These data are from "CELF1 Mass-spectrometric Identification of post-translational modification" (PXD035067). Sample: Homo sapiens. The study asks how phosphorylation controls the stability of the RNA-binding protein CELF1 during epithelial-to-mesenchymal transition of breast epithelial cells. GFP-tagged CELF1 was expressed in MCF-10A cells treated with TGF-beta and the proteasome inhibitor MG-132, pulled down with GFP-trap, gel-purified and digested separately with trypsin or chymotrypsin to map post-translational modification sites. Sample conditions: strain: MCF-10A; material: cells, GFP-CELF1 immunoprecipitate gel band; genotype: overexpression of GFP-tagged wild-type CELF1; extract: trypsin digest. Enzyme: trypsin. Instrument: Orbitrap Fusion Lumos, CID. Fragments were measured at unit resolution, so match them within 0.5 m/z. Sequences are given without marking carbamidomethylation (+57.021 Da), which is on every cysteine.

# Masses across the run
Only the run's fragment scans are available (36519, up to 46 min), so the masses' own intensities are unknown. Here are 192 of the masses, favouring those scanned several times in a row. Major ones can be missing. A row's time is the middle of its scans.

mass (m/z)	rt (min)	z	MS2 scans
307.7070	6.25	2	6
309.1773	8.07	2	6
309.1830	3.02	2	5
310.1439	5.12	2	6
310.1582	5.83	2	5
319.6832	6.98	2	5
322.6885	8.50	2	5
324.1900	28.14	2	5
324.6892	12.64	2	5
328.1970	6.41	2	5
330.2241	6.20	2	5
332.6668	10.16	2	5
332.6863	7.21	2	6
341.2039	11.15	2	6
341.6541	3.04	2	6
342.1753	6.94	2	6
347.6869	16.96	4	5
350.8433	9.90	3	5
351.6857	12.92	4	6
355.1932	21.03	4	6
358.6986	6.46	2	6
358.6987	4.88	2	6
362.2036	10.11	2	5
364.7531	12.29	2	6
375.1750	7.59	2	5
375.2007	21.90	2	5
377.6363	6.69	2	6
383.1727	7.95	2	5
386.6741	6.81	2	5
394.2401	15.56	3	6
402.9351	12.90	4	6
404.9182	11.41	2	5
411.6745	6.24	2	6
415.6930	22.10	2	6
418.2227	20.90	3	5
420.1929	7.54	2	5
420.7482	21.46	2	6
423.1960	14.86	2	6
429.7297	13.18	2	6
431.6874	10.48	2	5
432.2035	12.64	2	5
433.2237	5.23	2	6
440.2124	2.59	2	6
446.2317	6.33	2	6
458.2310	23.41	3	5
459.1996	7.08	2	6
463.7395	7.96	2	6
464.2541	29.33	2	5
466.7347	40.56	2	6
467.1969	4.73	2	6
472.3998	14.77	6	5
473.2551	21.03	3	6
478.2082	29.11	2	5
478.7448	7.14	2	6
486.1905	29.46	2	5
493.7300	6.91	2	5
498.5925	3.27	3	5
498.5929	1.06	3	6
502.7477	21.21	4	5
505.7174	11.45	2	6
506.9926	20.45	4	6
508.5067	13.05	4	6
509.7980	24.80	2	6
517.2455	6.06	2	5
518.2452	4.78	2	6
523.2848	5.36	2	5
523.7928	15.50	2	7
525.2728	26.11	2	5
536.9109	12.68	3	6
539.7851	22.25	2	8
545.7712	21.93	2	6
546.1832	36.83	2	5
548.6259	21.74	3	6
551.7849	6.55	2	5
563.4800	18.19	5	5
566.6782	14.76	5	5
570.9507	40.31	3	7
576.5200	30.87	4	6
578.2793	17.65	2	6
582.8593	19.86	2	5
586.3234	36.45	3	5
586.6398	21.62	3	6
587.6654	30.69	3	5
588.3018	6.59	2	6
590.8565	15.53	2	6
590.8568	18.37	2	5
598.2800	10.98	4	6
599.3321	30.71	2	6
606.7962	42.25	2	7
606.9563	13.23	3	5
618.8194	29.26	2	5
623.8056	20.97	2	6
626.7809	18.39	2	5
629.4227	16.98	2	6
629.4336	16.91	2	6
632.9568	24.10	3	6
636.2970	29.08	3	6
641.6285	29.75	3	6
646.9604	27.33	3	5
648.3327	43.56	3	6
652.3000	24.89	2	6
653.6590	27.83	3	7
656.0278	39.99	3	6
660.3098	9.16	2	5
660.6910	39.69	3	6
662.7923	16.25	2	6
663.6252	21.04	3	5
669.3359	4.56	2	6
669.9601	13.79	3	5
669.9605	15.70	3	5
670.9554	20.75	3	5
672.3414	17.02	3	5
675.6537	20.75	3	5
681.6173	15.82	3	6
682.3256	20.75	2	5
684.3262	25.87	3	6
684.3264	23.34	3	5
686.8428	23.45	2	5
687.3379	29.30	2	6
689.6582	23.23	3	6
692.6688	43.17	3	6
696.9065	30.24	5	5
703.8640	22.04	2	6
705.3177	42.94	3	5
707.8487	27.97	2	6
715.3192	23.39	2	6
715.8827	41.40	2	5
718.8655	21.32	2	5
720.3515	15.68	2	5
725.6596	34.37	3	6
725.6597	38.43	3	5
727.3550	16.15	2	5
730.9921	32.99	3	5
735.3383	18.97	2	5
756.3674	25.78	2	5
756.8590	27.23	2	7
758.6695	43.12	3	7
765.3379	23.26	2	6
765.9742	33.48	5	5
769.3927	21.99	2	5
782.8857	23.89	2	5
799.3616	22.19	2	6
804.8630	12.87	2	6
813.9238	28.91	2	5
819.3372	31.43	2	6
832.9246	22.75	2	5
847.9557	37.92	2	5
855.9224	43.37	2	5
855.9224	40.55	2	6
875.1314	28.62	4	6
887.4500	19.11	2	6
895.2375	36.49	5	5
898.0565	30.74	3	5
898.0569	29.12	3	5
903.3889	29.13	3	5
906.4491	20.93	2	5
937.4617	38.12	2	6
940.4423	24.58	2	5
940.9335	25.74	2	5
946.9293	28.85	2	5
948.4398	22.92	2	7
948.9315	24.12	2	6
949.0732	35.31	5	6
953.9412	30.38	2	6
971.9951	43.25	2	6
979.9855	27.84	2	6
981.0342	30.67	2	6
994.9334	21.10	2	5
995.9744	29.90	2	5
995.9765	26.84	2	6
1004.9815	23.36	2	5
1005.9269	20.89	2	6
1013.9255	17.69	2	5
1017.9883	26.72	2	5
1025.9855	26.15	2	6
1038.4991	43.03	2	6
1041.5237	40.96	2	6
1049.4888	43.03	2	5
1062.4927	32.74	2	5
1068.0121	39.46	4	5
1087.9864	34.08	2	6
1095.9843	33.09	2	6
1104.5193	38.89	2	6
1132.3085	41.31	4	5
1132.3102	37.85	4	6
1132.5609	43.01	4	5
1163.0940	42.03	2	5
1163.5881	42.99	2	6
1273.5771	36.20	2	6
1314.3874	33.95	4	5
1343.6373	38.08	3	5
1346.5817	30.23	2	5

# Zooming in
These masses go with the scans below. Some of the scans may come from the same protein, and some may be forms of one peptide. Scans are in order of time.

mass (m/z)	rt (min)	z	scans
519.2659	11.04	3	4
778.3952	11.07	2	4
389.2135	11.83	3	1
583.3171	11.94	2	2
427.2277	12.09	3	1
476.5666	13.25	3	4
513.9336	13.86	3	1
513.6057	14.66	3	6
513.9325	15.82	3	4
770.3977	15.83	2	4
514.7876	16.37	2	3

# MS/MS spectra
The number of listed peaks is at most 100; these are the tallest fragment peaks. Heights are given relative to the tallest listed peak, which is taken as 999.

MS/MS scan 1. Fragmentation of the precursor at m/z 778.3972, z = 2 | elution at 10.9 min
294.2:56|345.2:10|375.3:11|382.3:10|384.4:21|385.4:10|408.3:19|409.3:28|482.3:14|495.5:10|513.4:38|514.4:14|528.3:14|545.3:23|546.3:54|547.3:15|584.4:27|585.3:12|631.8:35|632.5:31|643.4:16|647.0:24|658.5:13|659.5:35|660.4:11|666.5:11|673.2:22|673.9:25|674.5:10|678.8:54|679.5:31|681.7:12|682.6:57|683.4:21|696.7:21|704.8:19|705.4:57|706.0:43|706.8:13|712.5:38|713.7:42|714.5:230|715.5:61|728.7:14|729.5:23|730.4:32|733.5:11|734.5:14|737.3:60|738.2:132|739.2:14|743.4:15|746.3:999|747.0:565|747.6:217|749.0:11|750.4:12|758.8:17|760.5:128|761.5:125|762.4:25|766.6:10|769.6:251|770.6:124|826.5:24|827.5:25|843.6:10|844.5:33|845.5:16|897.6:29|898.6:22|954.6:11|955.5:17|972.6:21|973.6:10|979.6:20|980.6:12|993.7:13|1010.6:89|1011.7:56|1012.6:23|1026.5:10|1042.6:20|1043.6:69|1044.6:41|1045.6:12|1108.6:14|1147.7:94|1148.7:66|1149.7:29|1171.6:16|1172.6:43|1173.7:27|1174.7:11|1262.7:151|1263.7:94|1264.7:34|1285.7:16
Assigned peaks: y2 +M(ox)K at 294.2; y3 +N(deam) at 409.3; y4 +H at 546.3; y5 +L at 659.5; y6 +A at 730.4; y7 +N at 844.5; y8 +Q at 972.6; y9 +A at 1043.6; y10 +E at 1172.6; y13^2 +AAL at 714.5; b4 at 384.4; b5 +E at 513.4; b6 +A at 584.4; b8 +QN at 826.5; b9 +A at 897.6; b10 +L at 1010.6; b11 +H at 1147.7; b12 +N(deam) at 1262.7; y7-NH3 at 827.5; precursor-H2O^2 at 769.6; b5 13C at 514.4; y4 13C at 547.3; b6 13C at 585.3; y5 13C at 660.4; y7 13C at 845.5; b9 13C at 898.6; y8 13C at 973.6; b10 13C at 1011.7; y9 13C at 1044.6; b11 13C at 1148.7; y10 13C at 1173.7; b12 13C at 1263.7
Leading candidate: KAALEAQNALHN(deam)M(ox)K (90%)
Source protein: CUGBP Elav-like family member 1 (CELF1, Q92879)

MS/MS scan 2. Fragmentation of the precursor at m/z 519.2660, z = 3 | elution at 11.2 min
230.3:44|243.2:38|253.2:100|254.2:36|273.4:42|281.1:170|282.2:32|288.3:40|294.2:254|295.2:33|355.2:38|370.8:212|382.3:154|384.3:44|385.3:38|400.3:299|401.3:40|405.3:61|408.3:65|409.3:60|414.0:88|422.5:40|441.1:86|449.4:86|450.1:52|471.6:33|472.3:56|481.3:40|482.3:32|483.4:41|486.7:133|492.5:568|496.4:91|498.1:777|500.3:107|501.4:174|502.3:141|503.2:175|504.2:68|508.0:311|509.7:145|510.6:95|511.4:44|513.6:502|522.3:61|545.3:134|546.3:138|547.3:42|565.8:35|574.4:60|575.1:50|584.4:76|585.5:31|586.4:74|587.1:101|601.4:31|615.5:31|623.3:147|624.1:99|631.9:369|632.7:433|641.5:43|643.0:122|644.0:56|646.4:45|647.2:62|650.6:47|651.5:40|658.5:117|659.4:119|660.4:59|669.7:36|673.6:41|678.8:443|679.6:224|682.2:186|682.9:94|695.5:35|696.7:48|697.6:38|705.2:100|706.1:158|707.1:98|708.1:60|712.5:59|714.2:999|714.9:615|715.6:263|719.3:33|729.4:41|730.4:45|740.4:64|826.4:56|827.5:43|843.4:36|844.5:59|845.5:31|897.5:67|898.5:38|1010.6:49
The same neutral mass as scan 1, at another charge and at about the same time. Recurring here: that scan's b9, b10, y2, y4, y5, y6, y7 and y13^2.
Assigned peaks: y2 +M(ox)K at 294.2; y4 +HN(deam) at 546.3; y5 +L at 659.4; y6 +A at 730.4; y7 +N at 844.5; y8^2 +Q at 486.7; y10^2 +EA at 587.1; y12^2 +AL at 678.8; y13^2 +A at 714.2; b4 at 384.3; b6 +EA at 584.4; b8 +QN at 826.4; b8^2 at 414.0; b9 +A at 897.5; b9^2 at 449.4; b10 +L at 1010.6; b12^2 +HN(deam) at 631.9; b3-H2O at 253.2; b5-NH3 at 496.4; a3 at 243.2; precursor-H2O^3 at 513.6; y4 13C at 547.3; b6 13C at 585.5; y5 13C at 660.4; y7 13C at 845.5; b9 13C at 898.5
Leading candidate: KAALEAQNALHN(deam)M(ox)K (98%)
Source protein: CUGBP Elav-like family member 1 (CELF1, Q92879)

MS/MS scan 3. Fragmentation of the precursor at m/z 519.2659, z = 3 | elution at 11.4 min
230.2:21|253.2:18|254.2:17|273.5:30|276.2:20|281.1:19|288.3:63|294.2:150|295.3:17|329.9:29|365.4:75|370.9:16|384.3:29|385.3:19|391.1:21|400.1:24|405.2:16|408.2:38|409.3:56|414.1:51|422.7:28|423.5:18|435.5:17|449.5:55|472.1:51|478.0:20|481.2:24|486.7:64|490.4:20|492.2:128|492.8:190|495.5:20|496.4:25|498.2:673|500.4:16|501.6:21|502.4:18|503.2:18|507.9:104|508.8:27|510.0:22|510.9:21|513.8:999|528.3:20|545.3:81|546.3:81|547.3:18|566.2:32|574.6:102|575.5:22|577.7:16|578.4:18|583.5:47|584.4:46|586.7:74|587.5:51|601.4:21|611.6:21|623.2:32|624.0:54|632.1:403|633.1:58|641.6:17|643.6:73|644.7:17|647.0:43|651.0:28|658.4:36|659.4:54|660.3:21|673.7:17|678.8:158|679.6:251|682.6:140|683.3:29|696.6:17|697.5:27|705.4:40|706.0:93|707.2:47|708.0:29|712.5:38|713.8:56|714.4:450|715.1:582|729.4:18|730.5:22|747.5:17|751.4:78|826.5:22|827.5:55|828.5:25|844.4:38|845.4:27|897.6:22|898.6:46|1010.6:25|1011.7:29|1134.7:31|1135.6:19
The same precursor as scan 2 and at about the same time. Shared peaks include that scan's b10, b12^2, y2, y5, y6, y7, y12^2 and y13^2.
Assigned peaks: y2 +M(ox)K at 294.2; y3 +N(deam) at 409.3; y5 +LH at 659.4; y6 +A at 730.5; y7 +N at 844.4; y12^2 at 678.8; y13^2 +A at 714.4; b4 at 384.3; b8 at 826.5; b9 +A at 897.6; b10 +L at 1010.6; b11^2 +H at 574.6; b12^2 +N(deam) at 632.1; y5 13C at 660.3
Leading candidate: KAALEAQNALHN(deam)M(ox)K (85%); else KAALEAQN(deam)ALHNM(ox)K (10%)
The site of the modification is ambiguous.
Source protein: CUGBP Elav-like family member 1 (CELF1, Q92879)

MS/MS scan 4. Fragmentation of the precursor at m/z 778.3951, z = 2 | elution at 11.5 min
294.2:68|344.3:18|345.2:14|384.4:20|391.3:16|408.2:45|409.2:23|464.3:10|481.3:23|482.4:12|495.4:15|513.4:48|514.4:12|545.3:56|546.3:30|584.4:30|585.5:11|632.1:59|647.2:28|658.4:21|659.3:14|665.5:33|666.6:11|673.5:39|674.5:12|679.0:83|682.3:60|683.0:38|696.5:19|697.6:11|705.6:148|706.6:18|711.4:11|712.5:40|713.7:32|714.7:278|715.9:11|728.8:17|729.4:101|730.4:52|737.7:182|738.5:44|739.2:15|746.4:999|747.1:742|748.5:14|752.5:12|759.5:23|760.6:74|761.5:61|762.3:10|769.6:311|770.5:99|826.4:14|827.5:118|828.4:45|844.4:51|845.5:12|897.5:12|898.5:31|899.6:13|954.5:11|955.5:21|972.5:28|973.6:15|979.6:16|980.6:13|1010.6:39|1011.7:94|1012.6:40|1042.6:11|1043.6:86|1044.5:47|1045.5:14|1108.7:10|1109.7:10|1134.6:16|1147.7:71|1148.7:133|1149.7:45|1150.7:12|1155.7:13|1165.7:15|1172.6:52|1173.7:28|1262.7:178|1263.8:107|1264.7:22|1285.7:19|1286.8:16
Same neutral mass as scan 3, in a different charge state and at about the same time. A modification may sit on another residue here, which would move the fragments between the two sites. Recurring here: scan 3's b4, y2, y7, y12^2 and y13^2.
Assigned peaks: y2 +M(ox)K at 294.2; y3 +N at 408.2; y4 +H at 545.3; y5 +L at 658.4; y6 +A at 729.4; y7 +N(deam) at 844.4; y8 +Q at 972.5; y9 +A at 1043.6; y10 +E at 1172.6; y12^2 +AL at 679.0; y13^2 +A at 714.7; b4 at 384.4; b5 +E at 513.4; b6 +A at 584.4; b7 +Q at 712.5; b8 +N(deam) at 827.5; b9 +A at 898.5; b10 +L at 1011.7; b11 +H at 1148.7; b12 +N at 1262.7; y8-NH3 at 955.5; b13^2 or y13-H2O^2 at 705.6; precursor-H2O^2 at 769.6; b5 13C at 514.4; b6 13C at 585.5; y6 13C at 730.4; b8 13C at 828.4; y7 13C at 845.5; b9 13C at 899.6; y8 13C at 973.6; b10 13C at 1012.6; y9 13C at 1044.5; b11 13C at 1149.7; y10 13C at 1173.7; b12 13C at 1263.8
Leading candidate: KAALEAQN(deam)ALHNM(ox)K (70%); else KAALEAQNALHN(deam)M(ox)K (25%)
The site of the modification is ambiguous.
Source protein: CUGBP Elav-like family member 1 (CELF1, Q92879)

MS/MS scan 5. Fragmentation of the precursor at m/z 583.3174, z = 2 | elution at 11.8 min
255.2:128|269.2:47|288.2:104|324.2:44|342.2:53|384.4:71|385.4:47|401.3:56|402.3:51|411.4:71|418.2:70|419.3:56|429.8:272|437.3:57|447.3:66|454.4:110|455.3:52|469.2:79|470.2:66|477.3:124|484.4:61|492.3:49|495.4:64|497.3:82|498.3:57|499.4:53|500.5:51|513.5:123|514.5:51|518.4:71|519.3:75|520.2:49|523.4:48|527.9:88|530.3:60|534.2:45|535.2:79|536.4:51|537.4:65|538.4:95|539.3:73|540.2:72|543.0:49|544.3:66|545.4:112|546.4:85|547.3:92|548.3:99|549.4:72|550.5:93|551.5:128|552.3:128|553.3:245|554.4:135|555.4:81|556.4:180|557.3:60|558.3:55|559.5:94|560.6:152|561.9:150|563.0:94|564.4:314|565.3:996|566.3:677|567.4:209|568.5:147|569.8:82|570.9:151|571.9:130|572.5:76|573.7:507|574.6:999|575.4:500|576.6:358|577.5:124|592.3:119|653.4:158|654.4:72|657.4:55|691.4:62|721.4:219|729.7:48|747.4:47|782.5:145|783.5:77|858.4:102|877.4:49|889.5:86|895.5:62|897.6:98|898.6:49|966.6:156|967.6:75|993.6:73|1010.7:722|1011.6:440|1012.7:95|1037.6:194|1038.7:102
Against scan 3, this peptide measures about 390.16 Da lighter. Recurring here: scan 3's b4, b9 and b10. Shifted by that mass: scan 3's y5 to 269.2 (y2 here), y7 to 454.4 (y4 here).
Assigned peaks: y2 +LH at 269.2; y4 +NA at 454.4; y6 +AQ at 653.4; y7 +E at 782.5; y8 +L at 895.5; y9 +A at 966.6; y10 +A at 1037.6; b4 at 384.4; b5 +E at 513.5; b9 at 897.6; b10 +L at 1010.7; y4-NH3 at 437.3; y5-NH3 at 565.3; y8-H2O at 877.4; b5-H2O at 495.4; b10-NH3 at 993.6; a6 at 556.4; precursor-H2O^2 at 574.6; b5 13C at 514.5; y6 13C at 654.4; y7 13C at 783.5; b9 13C at 898.6; y9 13C at 967.6; b10 13C at 1011.6; y10 13C at 1038.7
Leading candidate: KAALEAQNALH (99%)
Source protein: CUGBP Elav-like family member 1 (CELF1, Q92879) (or a close relative)

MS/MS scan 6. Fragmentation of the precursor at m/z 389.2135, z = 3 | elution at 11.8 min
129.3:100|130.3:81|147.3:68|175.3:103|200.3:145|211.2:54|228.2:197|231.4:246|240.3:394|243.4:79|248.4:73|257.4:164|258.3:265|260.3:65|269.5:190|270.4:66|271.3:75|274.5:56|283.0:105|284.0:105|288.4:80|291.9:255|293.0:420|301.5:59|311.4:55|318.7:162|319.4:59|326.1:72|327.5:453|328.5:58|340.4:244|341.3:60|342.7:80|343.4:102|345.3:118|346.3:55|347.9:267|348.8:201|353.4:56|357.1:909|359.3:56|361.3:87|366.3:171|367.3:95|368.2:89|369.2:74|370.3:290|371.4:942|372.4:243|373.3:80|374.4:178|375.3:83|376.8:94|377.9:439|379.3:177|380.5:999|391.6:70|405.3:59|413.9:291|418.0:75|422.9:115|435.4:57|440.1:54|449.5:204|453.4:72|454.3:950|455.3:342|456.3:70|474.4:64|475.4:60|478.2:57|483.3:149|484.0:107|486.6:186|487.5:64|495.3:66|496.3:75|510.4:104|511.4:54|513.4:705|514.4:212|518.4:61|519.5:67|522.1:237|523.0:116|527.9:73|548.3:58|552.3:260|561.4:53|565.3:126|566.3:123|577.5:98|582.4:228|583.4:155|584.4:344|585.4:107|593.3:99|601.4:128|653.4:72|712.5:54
Same neutral mass as scan 5, at another charge and at about the same time. The peaks in common include that scan's b5, y4 and y6.
Assigned peaks: y3 +ALH at 340.4; y4 +N at 454.3; y5 +Q at 582.4; y5^2 at 291.9; y6 +A at 653.4; y6^2 at 327.5; y9^2 +ALE at 484.0; y10^2 +A at 519.5; b3 +KAA at 271.3; b5 +LE at 513.4; b5^2 at 257.4; b6 +A at 584.4; b6^2 at 293.0; b7 +Q at 712.5; b7^2 at 357.1; b8^2 +N at 413.9; b9^2 +A at 449.5; b5-H2O at 495.3; y4 13C at 455.3; b5 13C at 514.4; b6 13C at 585.4
Leading candidate: KAALEAQNALH (99%)
Source protein: CUGBP Elav-like family member 1 (CELF1, Q92879) (or a close relative)

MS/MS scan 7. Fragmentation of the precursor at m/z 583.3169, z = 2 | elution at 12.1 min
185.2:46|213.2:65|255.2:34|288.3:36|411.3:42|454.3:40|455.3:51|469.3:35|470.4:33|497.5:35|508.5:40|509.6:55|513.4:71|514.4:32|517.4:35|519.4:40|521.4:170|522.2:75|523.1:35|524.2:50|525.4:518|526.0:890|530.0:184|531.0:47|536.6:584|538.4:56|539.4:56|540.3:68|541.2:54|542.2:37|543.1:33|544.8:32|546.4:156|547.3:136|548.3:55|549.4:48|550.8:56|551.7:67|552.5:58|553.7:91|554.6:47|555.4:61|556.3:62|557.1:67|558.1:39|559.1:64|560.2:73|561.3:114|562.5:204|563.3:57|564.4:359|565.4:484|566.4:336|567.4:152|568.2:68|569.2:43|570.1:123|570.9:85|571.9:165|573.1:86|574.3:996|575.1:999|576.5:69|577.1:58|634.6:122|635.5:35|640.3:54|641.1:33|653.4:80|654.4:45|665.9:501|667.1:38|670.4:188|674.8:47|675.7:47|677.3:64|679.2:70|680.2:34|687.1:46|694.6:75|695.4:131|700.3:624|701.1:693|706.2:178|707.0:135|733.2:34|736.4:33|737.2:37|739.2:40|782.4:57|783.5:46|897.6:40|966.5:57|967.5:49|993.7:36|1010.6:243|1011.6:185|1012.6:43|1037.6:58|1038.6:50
The same neutral mass as scan 6, in a different charge state and at about the same time. The peaks in common include scan 6's b5, y4 and y6.
Assigned peaks: y4 at 454.3; y6 +AQ at 653.4; y7 +E at 782.4; y9 +AL at 966.5; y10 +A at 1037.6; b5 at 513.4; b9 at 897.6; b10 +L at 1010.6; b7-NH3 at 695.4; precursor-H2O^2 at 574.3; b5 13C at 514.4; y6 13C at 654.4; b10 13C at 1011.6
Leading candidate: KAALEAQNALH (95%)
Source protein: CUGBP Elav-like family member 1 (CELF1, Q92879) (or a close relative)

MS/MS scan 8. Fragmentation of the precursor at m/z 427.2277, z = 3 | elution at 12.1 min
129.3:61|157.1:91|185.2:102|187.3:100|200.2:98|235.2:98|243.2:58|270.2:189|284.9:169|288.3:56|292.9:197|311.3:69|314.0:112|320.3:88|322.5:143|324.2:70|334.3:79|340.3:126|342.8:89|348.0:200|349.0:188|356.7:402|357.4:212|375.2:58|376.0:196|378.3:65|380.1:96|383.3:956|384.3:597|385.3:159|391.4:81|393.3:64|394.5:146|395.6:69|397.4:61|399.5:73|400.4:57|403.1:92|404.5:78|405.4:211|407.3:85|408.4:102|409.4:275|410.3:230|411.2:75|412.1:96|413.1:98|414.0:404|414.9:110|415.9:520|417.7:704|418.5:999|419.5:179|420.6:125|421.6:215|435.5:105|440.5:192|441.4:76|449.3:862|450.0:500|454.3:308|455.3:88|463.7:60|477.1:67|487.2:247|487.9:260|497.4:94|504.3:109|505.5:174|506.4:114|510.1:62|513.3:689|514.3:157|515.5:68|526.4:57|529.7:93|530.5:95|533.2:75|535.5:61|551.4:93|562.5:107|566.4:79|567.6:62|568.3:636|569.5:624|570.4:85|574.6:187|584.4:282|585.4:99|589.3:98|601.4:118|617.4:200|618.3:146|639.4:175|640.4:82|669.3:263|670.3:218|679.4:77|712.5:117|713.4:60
Compared with scan 5, the neutral mass is about 114.04 Da heavier. Shared peaks include scan 5's b5. Moved by the same mass: that scan's y2 to 383.3 (y3 here), y4 to 568.3 (y5 here).
Assigned peaks: y2 +HN at 270.2; y3 +L at 383.3; y4 +A at 454.3; y5 +N at 568.3; y9^2 at 505.5; b2 +KA at 200.2; b5 +ALE at 513.3; b6 +A at 584.4; b6^2 at 292.9; b7 +Q at 712.5; b7^2 at 356.7; b8^2 +N at 414.0; b11^2 +ALH at 574.6; y6-NH3 at 679.4; a3 at 243.2; y4 13C at 455.3; b5 13C at 514.3; b6 13C at 585.4; b7 13C at 713.4
Leading candidate: KAALEAQNALHN (99%)
Source protein: CUGBP Elav-like family member 1 (CELF1, Q92879) (or a close relative)

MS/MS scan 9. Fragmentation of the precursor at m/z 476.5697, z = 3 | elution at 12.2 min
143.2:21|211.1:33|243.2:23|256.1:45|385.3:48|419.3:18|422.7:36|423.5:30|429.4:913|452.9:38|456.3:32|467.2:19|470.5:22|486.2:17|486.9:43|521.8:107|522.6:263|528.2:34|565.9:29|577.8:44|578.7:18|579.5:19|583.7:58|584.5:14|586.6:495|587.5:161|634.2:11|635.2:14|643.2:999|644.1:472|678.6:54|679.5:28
Relative to scan 2, this peptide measures about 128.09 Da lighter. Shared peaks include scan 2's y8^2 and y10^2. Moved by the same mass: that scan's b4 to 256.1 (b3 here), b6 to 456.3 (b5 here).
Assigned peaks: y7^2 at 422.7; y8^2 +Q at 486.9; y9^2 +A at 522.6; y10^2 +E at 586.6; y11^2 +L at 643.2; y11^3 at 429.4; b2 +AA at 143.2; b3 +L at 256.1; b5 +EA at 456.3; y4-H2O at 528.2
Leading candidate: AALEAQNALHN(deam)M(ox)K (50%); else AALEAQN(deam)ALHNM(ox)K (40%)
The site of the modification is ambiguous.
Source protein: CUGBP Elav-like family member 1 (CELF1, Q92879)

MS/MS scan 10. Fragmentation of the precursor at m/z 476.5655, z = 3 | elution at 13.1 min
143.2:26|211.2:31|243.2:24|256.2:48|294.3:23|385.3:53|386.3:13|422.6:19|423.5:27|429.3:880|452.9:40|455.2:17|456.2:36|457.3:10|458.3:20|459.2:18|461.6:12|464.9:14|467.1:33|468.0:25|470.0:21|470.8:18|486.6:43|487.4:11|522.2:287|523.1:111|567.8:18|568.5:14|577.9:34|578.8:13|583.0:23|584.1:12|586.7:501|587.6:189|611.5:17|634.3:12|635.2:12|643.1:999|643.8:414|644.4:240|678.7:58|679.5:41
Compared with scan 2, this peptide measures about 128.10 Da lighter. The peaks in common include that scan's y2 and y10^2. Shifted by that mass: that scan's b4 to 256.2 (b3 here), b6 to 456.2 (b5 here).
Assigned peaks: y2 +M(ox)K at 294.3; y9^2 at 522.2; y10^2 +E at 586.7; y11^2 +L at 643.1; y11^3 at 429.3; b2 +AA at 143.2; b3 +L at 256.2; b4 +E at 385.3; b5 +A at 456.2; y10-H2O^2 at 577.9; b4 13C at 386.3; b5 13C at 457.3
Leading candidate: AALEAQNALHN(deam)M(ox)K (55%); else AALEAQN(deam)ALHNM(ox)K (35%)
The site of the modification is ambiguous.
Source protein: CUGBP Elav-like family member 1 (CELF1, Q92879)

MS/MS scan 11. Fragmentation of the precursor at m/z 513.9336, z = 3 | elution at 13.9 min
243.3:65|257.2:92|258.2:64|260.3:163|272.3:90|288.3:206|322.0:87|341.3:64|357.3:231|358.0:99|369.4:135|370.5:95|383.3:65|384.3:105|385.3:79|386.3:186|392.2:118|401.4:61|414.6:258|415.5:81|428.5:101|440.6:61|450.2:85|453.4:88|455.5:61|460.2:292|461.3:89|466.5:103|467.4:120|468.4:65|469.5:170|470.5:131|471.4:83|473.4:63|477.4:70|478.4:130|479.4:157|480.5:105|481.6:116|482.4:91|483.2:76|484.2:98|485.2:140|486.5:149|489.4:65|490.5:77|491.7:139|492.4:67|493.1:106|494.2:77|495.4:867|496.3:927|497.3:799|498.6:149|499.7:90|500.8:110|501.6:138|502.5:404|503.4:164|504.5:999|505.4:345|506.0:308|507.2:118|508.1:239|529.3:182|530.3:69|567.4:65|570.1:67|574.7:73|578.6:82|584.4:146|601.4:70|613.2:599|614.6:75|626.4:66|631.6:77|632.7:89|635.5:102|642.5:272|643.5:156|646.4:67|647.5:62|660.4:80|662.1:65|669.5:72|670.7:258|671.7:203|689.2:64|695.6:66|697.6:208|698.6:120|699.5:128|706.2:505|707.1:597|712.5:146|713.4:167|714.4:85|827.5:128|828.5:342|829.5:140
Compared with scan 3, this peptide measures about 16.00 Da lighter. The peaks in common include that scan's b4. Moved by the same mass, divided by the ion's charge: scan 3's y7 to 828.5, y13^2 to 706.2.
Assigned peaks: y3 +NMK at 392.2; y4 +H at 529.3; y5 +L at 642.5; y6 +A at 713.4; y7 +N(deam) at 828.5; y11^2 at 635.5; y13^2 +AA at 706.2; b4 at 384.3; b6 +EA at 584.4; b7 +Q at 712.5; b8 +N(deam) at 827.5; b5-H2O at 495.4; b5-NH3 at 496.3; a3 at 243.3; b13^2 or y13-H2O^2 at 697.6; precursor-H2O^3 at 508.1; y4 13C at 530.3; y6 13C at 714.4; y7 13C at 829.5
Leading candidate: KAALEAQN(deam)ALHNMK (98%)
Source protein: CUGBP Elav-like family member 1 (CELF1, Q92879)

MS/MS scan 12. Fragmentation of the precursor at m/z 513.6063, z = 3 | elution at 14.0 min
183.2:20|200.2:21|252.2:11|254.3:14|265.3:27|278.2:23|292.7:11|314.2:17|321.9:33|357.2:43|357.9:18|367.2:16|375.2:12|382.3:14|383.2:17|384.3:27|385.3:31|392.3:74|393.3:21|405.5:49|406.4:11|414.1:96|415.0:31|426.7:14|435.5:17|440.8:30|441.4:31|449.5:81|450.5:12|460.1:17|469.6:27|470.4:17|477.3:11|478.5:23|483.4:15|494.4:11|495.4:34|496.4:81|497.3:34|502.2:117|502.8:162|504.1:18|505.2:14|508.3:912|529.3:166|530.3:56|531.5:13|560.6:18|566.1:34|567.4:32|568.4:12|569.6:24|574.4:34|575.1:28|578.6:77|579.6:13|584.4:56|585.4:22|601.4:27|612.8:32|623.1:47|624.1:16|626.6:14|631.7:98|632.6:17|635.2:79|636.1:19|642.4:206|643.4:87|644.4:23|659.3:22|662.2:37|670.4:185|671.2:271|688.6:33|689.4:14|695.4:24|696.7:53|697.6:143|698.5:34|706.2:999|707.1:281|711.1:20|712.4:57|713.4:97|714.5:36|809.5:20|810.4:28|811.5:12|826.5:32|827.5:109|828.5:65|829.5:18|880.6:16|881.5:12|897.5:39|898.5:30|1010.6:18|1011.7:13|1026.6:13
Against scan 11, this peptide measures about 0.98 Da lighter. The peaks in common include that scan's b4, b6, b7, y3, y4, y5, y6 and y13^2.
Assigned peaks: y2 +MK at 278.2; y3 +N at 392.3; y4 +H at 529.3; y5 +L at 642.4; y6 +A at 713.4; y7 +N at 827.5; y8^2 +Q at 478.5; y12^2 at 670.4; y13^2 +A at 706.2; b2 +KA at 200.2; b4 +AL at 384.3; b6 +EA at 584.4; b7 +Q at 712.4; b8 +N at 826.5; b9 +A at 897.5; b9^2 at 449.5; b11^2 +LH at 574.4; b12^2 +N at 631.7; b5-H2O at 495.4; b5-NH3 at 496.4; b8^2 or y7^2 at 414.1; y3 13C at 393.3; b5-NH3 13C at 497.3; y4 13C at 530.3; b6 13C at 585.4; y5 13C at 643.4; y6 13C at 714.5; y7 13C at 828.5
Leading candidate: KAALEAQNALHNMK (99%)
Source protein: CUGBP Elav-like family member 1 (CELF1, Q92879)

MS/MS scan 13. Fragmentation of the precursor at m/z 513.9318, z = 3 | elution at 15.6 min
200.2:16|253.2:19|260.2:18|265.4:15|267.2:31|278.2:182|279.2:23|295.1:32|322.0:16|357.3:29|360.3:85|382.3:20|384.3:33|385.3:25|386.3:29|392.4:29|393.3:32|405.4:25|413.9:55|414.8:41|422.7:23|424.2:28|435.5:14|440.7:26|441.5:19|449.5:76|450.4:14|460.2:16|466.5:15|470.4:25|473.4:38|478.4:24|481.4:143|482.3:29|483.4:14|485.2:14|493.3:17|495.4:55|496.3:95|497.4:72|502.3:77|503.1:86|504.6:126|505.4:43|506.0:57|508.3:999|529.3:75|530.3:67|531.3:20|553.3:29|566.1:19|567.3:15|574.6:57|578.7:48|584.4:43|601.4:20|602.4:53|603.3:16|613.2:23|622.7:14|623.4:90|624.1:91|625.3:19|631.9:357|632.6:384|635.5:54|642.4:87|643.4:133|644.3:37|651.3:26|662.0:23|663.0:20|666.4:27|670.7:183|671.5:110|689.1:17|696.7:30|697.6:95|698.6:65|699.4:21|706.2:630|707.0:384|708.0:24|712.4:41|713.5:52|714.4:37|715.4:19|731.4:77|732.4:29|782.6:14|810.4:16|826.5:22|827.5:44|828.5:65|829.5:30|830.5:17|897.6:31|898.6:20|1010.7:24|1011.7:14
Same precursor as scan 11, but 2 min later. A modification may sit on another residue here, which would move the fragments between the two sites. The peaks in common include that scan's b4, b6, b7, y7, y11^2 and y13^2.
Assigned peaks: y2 +MK at 278.2; y3 +N(deam) at 393.3; y5 +LH at 643.4; y7 +NA at 828.5; y11^2 at 635.5; y12^2 +A at 670.7; y13^2 +A at 706.2; b4 at 384.3; b6 +EA at 584.4; b7 +Q at 712.4; b8 +N at 826.5; b9 +A at 897.6; b10 +L at 1010.7; b12^2 +HN(deam) at 631.9; b5-H2O at 495.4; b5-NH3 at 496.3; b13^2 or y13-H2O^2 at 697.6; precursor-H2O^3 at 508.3; y5 13C at 644.3; y7 13C at 829.5; b9 13C at 898.6; b10 13C at 1011.7
Leading candidate: KAALEAQNALHN(deam)MK (85%); else KAALEAQN(deam)ALHNMK (15%)
The site of the modification is ambiguous.
Source protein: CUGBP Elav-like family member 1 (CELF1, Q92879)

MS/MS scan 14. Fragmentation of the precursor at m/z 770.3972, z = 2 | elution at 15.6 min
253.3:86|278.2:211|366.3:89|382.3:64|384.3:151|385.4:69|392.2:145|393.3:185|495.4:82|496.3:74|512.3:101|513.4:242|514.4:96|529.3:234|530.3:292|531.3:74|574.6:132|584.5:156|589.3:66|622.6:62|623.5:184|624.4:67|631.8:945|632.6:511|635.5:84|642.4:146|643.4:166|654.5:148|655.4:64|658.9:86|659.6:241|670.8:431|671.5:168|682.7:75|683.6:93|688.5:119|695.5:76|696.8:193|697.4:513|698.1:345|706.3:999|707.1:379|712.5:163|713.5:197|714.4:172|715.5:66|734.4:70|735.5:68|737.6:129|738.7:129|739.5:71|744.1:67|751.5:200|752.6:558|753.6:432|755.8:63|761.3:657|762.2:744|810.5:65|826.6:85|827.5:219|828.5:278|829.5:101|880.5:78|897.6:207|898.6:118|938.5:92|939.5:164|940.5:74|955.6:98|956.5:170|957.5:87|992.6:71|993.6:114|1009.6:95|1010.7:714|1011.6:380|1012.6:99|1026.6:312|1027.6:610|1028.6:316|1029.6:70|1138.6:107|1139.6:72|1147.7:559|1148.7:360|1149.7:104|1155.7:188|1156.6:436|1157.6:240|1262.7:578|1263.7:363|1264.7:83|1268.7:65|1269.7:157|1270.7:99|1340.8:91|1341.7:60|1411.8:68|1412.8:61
The same neutral mass as scan 11, at another charge, but 2 min later. A modification may sit on another residue here, which would move the fragments between the two sites. Shared peaks include scan 11's b4, b6, b7, y7 and y11^2.
Assigned peaks: y2 +MK at 278.2; y3 +N(deam) at 393.3; y4 +H at 530.3; y5 +L at 643.4; y6 +A at 714.4; y7 +N at 828.5; y8 +Q at 956.5; y9 +A at 1027.6; y10 +E at 1156.6; y11 +L at 1269.7; y11^2 at 635.5; y12 +A at 1340.8; y12^2 at 670.8; y13 +A at 1411.8; b4 at 384.3; b5 +E at 513.4; b6 +A at 584.5; b7 +Q at 712.5; b8 +N at 826.6; b9 +A at 897.6; b10 +L at 1010.7; b11 +H at 1147.7; b12 +N(deam) at 1262.7; y4-H2O at 512.3; y7-H2O at 810.5; y8-H2O at 938.5; y8-NH3 at 939.5; y9-H2O at 1009.6; y10-H2O at 1138.6; b3-H2O at 253.3; b4-H2O at 366.3; b5-H2O at 495.4; b7-NH3 at 695.5; b9-NH3 at 880.5; b10-H2O at 992.6; b10-NH3 at 993.6; precursor-H2O^2 at 761.3; y4 13C at 531.3; y6 13C at 715.5; y7 13C at 829.5; b9 13C at 898.6; y8-NH3 13C at 940.5; y8 13C at 957.5; b10 13C at 1011.6; y9 13C at 1028.6; b11 13C at 1148.7; y10 13C at 1157.6; b12 13C at 1263.7; y11 13C at 1270.7; y12 13C at 1341.7; y13 13C at 1412.8
Leading candidate: KAALEAQNALHN(deam)MK (55%); else KAALEAQN(deam)ALHNMK (40%)
The site of the modification is ambiguous.
Source protein: CUGBP Elav-like family member 1 (CELF1, Q92879)

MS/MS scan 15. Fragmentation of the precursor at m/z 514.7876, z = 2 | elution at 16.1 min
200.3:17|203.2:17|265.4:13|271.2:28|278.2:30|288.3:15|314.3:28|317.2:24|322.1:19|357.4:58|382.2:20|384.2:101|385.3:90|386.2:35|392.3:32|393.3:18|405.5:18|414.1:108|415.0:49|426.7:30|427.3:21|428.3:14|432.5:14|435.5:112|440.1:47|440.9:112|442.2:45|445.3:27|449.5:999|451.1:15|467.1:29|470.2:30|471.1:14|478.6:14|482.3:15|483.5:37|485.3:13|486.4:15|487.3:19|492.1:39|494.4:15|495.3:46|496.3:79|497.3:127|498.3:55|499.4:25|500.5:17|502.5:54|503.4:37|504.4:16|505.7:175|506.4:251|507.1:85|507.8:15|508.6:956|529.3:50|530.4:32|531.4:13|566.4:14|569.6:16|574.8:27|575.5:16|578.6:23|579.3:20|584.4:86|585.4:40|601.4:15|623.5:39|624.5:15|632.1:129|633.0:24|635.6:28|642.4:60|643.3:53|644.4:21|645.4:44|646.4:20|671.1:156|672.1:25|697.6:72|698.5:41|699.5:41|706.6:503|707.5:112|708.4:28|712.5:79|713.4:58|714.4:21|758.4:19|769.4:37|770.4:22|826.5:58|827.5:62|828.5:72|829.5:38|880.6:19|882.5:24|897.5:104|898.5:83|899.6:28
Against scan 6, the neutral mass is about 137.06 Da lighter. Shared peaks include that scan's b3, b6, b7, b8^2 and b9^2. Moved by the same mass: scan 6's y4 to 317.2 (y3 here), y5 to 445.3 (y4 here).
Assigned peaks: y3 +NAL at 317.2; y4 +Q at 445.3; y6 +EA at 645.4; b3 +KAA at 271.2; b4 +L at 384.2; b6 +EA at 584.4; b7 +Q at 712.5; b8 +N at 826.5; b8^2 at 414.1; b9 +A at 897.5; b9^2 at 449.5; y9-H2O at 882.5; b5-H2O at 495.3; b5-NH3 at 496.3; precursor-H2O^2 at 505.7; b6 13C at 585.4; y6 13C at 646.4
Leading candidate: KAALEAQNAL (99%)
Source protein: CUGBP Elav-like family member 1 (CELF1, Q92879) (or a close relative)

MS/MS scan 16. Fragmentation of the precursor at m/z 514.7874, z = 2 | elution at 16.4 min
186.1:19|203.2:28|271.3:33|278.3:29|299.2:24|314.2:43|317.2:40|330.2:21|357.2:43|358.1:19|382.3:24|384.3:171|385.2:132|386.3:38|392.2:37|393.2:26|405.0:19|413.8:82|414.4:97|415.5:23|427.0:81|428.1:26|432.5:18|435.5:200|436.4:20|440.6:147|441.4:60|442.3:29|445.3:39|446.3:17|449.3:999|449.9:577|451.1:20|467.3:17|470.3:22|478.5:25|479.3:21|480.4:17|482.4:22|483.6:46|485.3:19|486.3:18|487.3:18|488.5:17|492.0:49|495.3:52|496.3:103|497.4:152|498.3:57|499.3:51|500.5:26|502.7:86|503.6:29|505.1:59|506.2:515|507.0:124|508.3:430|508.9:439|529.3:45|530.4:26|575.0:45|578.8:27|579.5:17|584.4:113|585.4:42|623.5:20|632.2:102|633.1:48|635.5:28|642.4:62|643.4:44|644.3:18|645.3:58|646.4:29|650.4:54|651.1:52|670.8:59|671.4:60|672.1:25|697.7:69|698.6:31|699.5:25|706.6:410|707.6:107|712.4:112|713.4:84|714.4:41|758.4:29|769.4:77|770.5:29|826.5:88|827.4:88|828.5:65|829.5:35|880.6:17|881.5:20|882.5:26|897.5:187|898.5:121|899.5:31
Same precursor as scan 15 and at about the same time. The peaks in common include scan 15's b7, b8, b8^2, b9, b9^2, y3, y4 and y6.
Assigned peaks: y2 +AL at 203.2; y3 +N at 317.2; y4 +Q at 445.3; y6 +EA at 645.3; y7 +L at 758.4; b3 +KAA at 271.3; b4 +L at 384.3; b6 +EA at 584.4; b7 +Q at 712.4; b8 +N at 826.5; b8^2 at 413.8; b9 +A at 897.5; b9^2 at 449.3; y3-H2O at 299.2; y9-H2O at 882.5; b5-H2O at 495.3; b5-NH3 at 496.3; precursor-H2O^2 at 506.2; b6 13C at 585.4; y6 13C at 646.4; b9 13C at 898.5
Leading candidate: KAALEAQNAL (99%)
Source protein: CUGBP Elav-like family member 1 (CELF1, Q92879) (or a close relative)

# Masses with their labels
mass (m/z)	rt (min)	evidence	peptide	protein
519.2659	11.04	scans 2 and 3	KAALEAQNALHN(deam)M(ox)K	CELF1
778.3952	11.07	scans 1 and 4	KAALEAQNALHN(deam)M(ox)K	CELF1
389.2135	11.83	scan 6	KAALEAQNALH	CELF1 (or a close relative)
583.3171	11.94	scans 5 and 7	KAALEAQNALH	CELF1 (or a close relative)
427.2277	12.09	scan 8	KAALEAQNALHN	CELF1 (or a close relative)
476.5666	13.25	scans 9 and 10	AALEAQNALHN(deam)M(ox)K (site uncertain)	CELF1
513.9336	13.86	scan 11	KAALEAQN(deam)ALHNMK	CELF1
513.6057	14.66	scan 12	KAALEAQNALHNMK	CELF1
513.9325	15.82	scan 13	KAALEAQNALHN(deam)MK (site uncertain)	CELF1
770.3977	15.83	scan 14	KAALEAQNALHN(deam)MK (site uncertain)	CELF1
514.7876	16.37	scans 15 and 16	KAALEAQNAL	CELF1 (or a close relative)

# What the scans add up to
- Scans 1, 2, 3, 4, 5, 6, 7, 8, 9, 10, 11, 12, 13, 14, 15 and 16: 5 peptides of CUGBP Elav-like family member 1 (CELF1, Q92879). These scans cover residues 70-83 of its 486 residues. 3 of the peptides could also come from a close relative.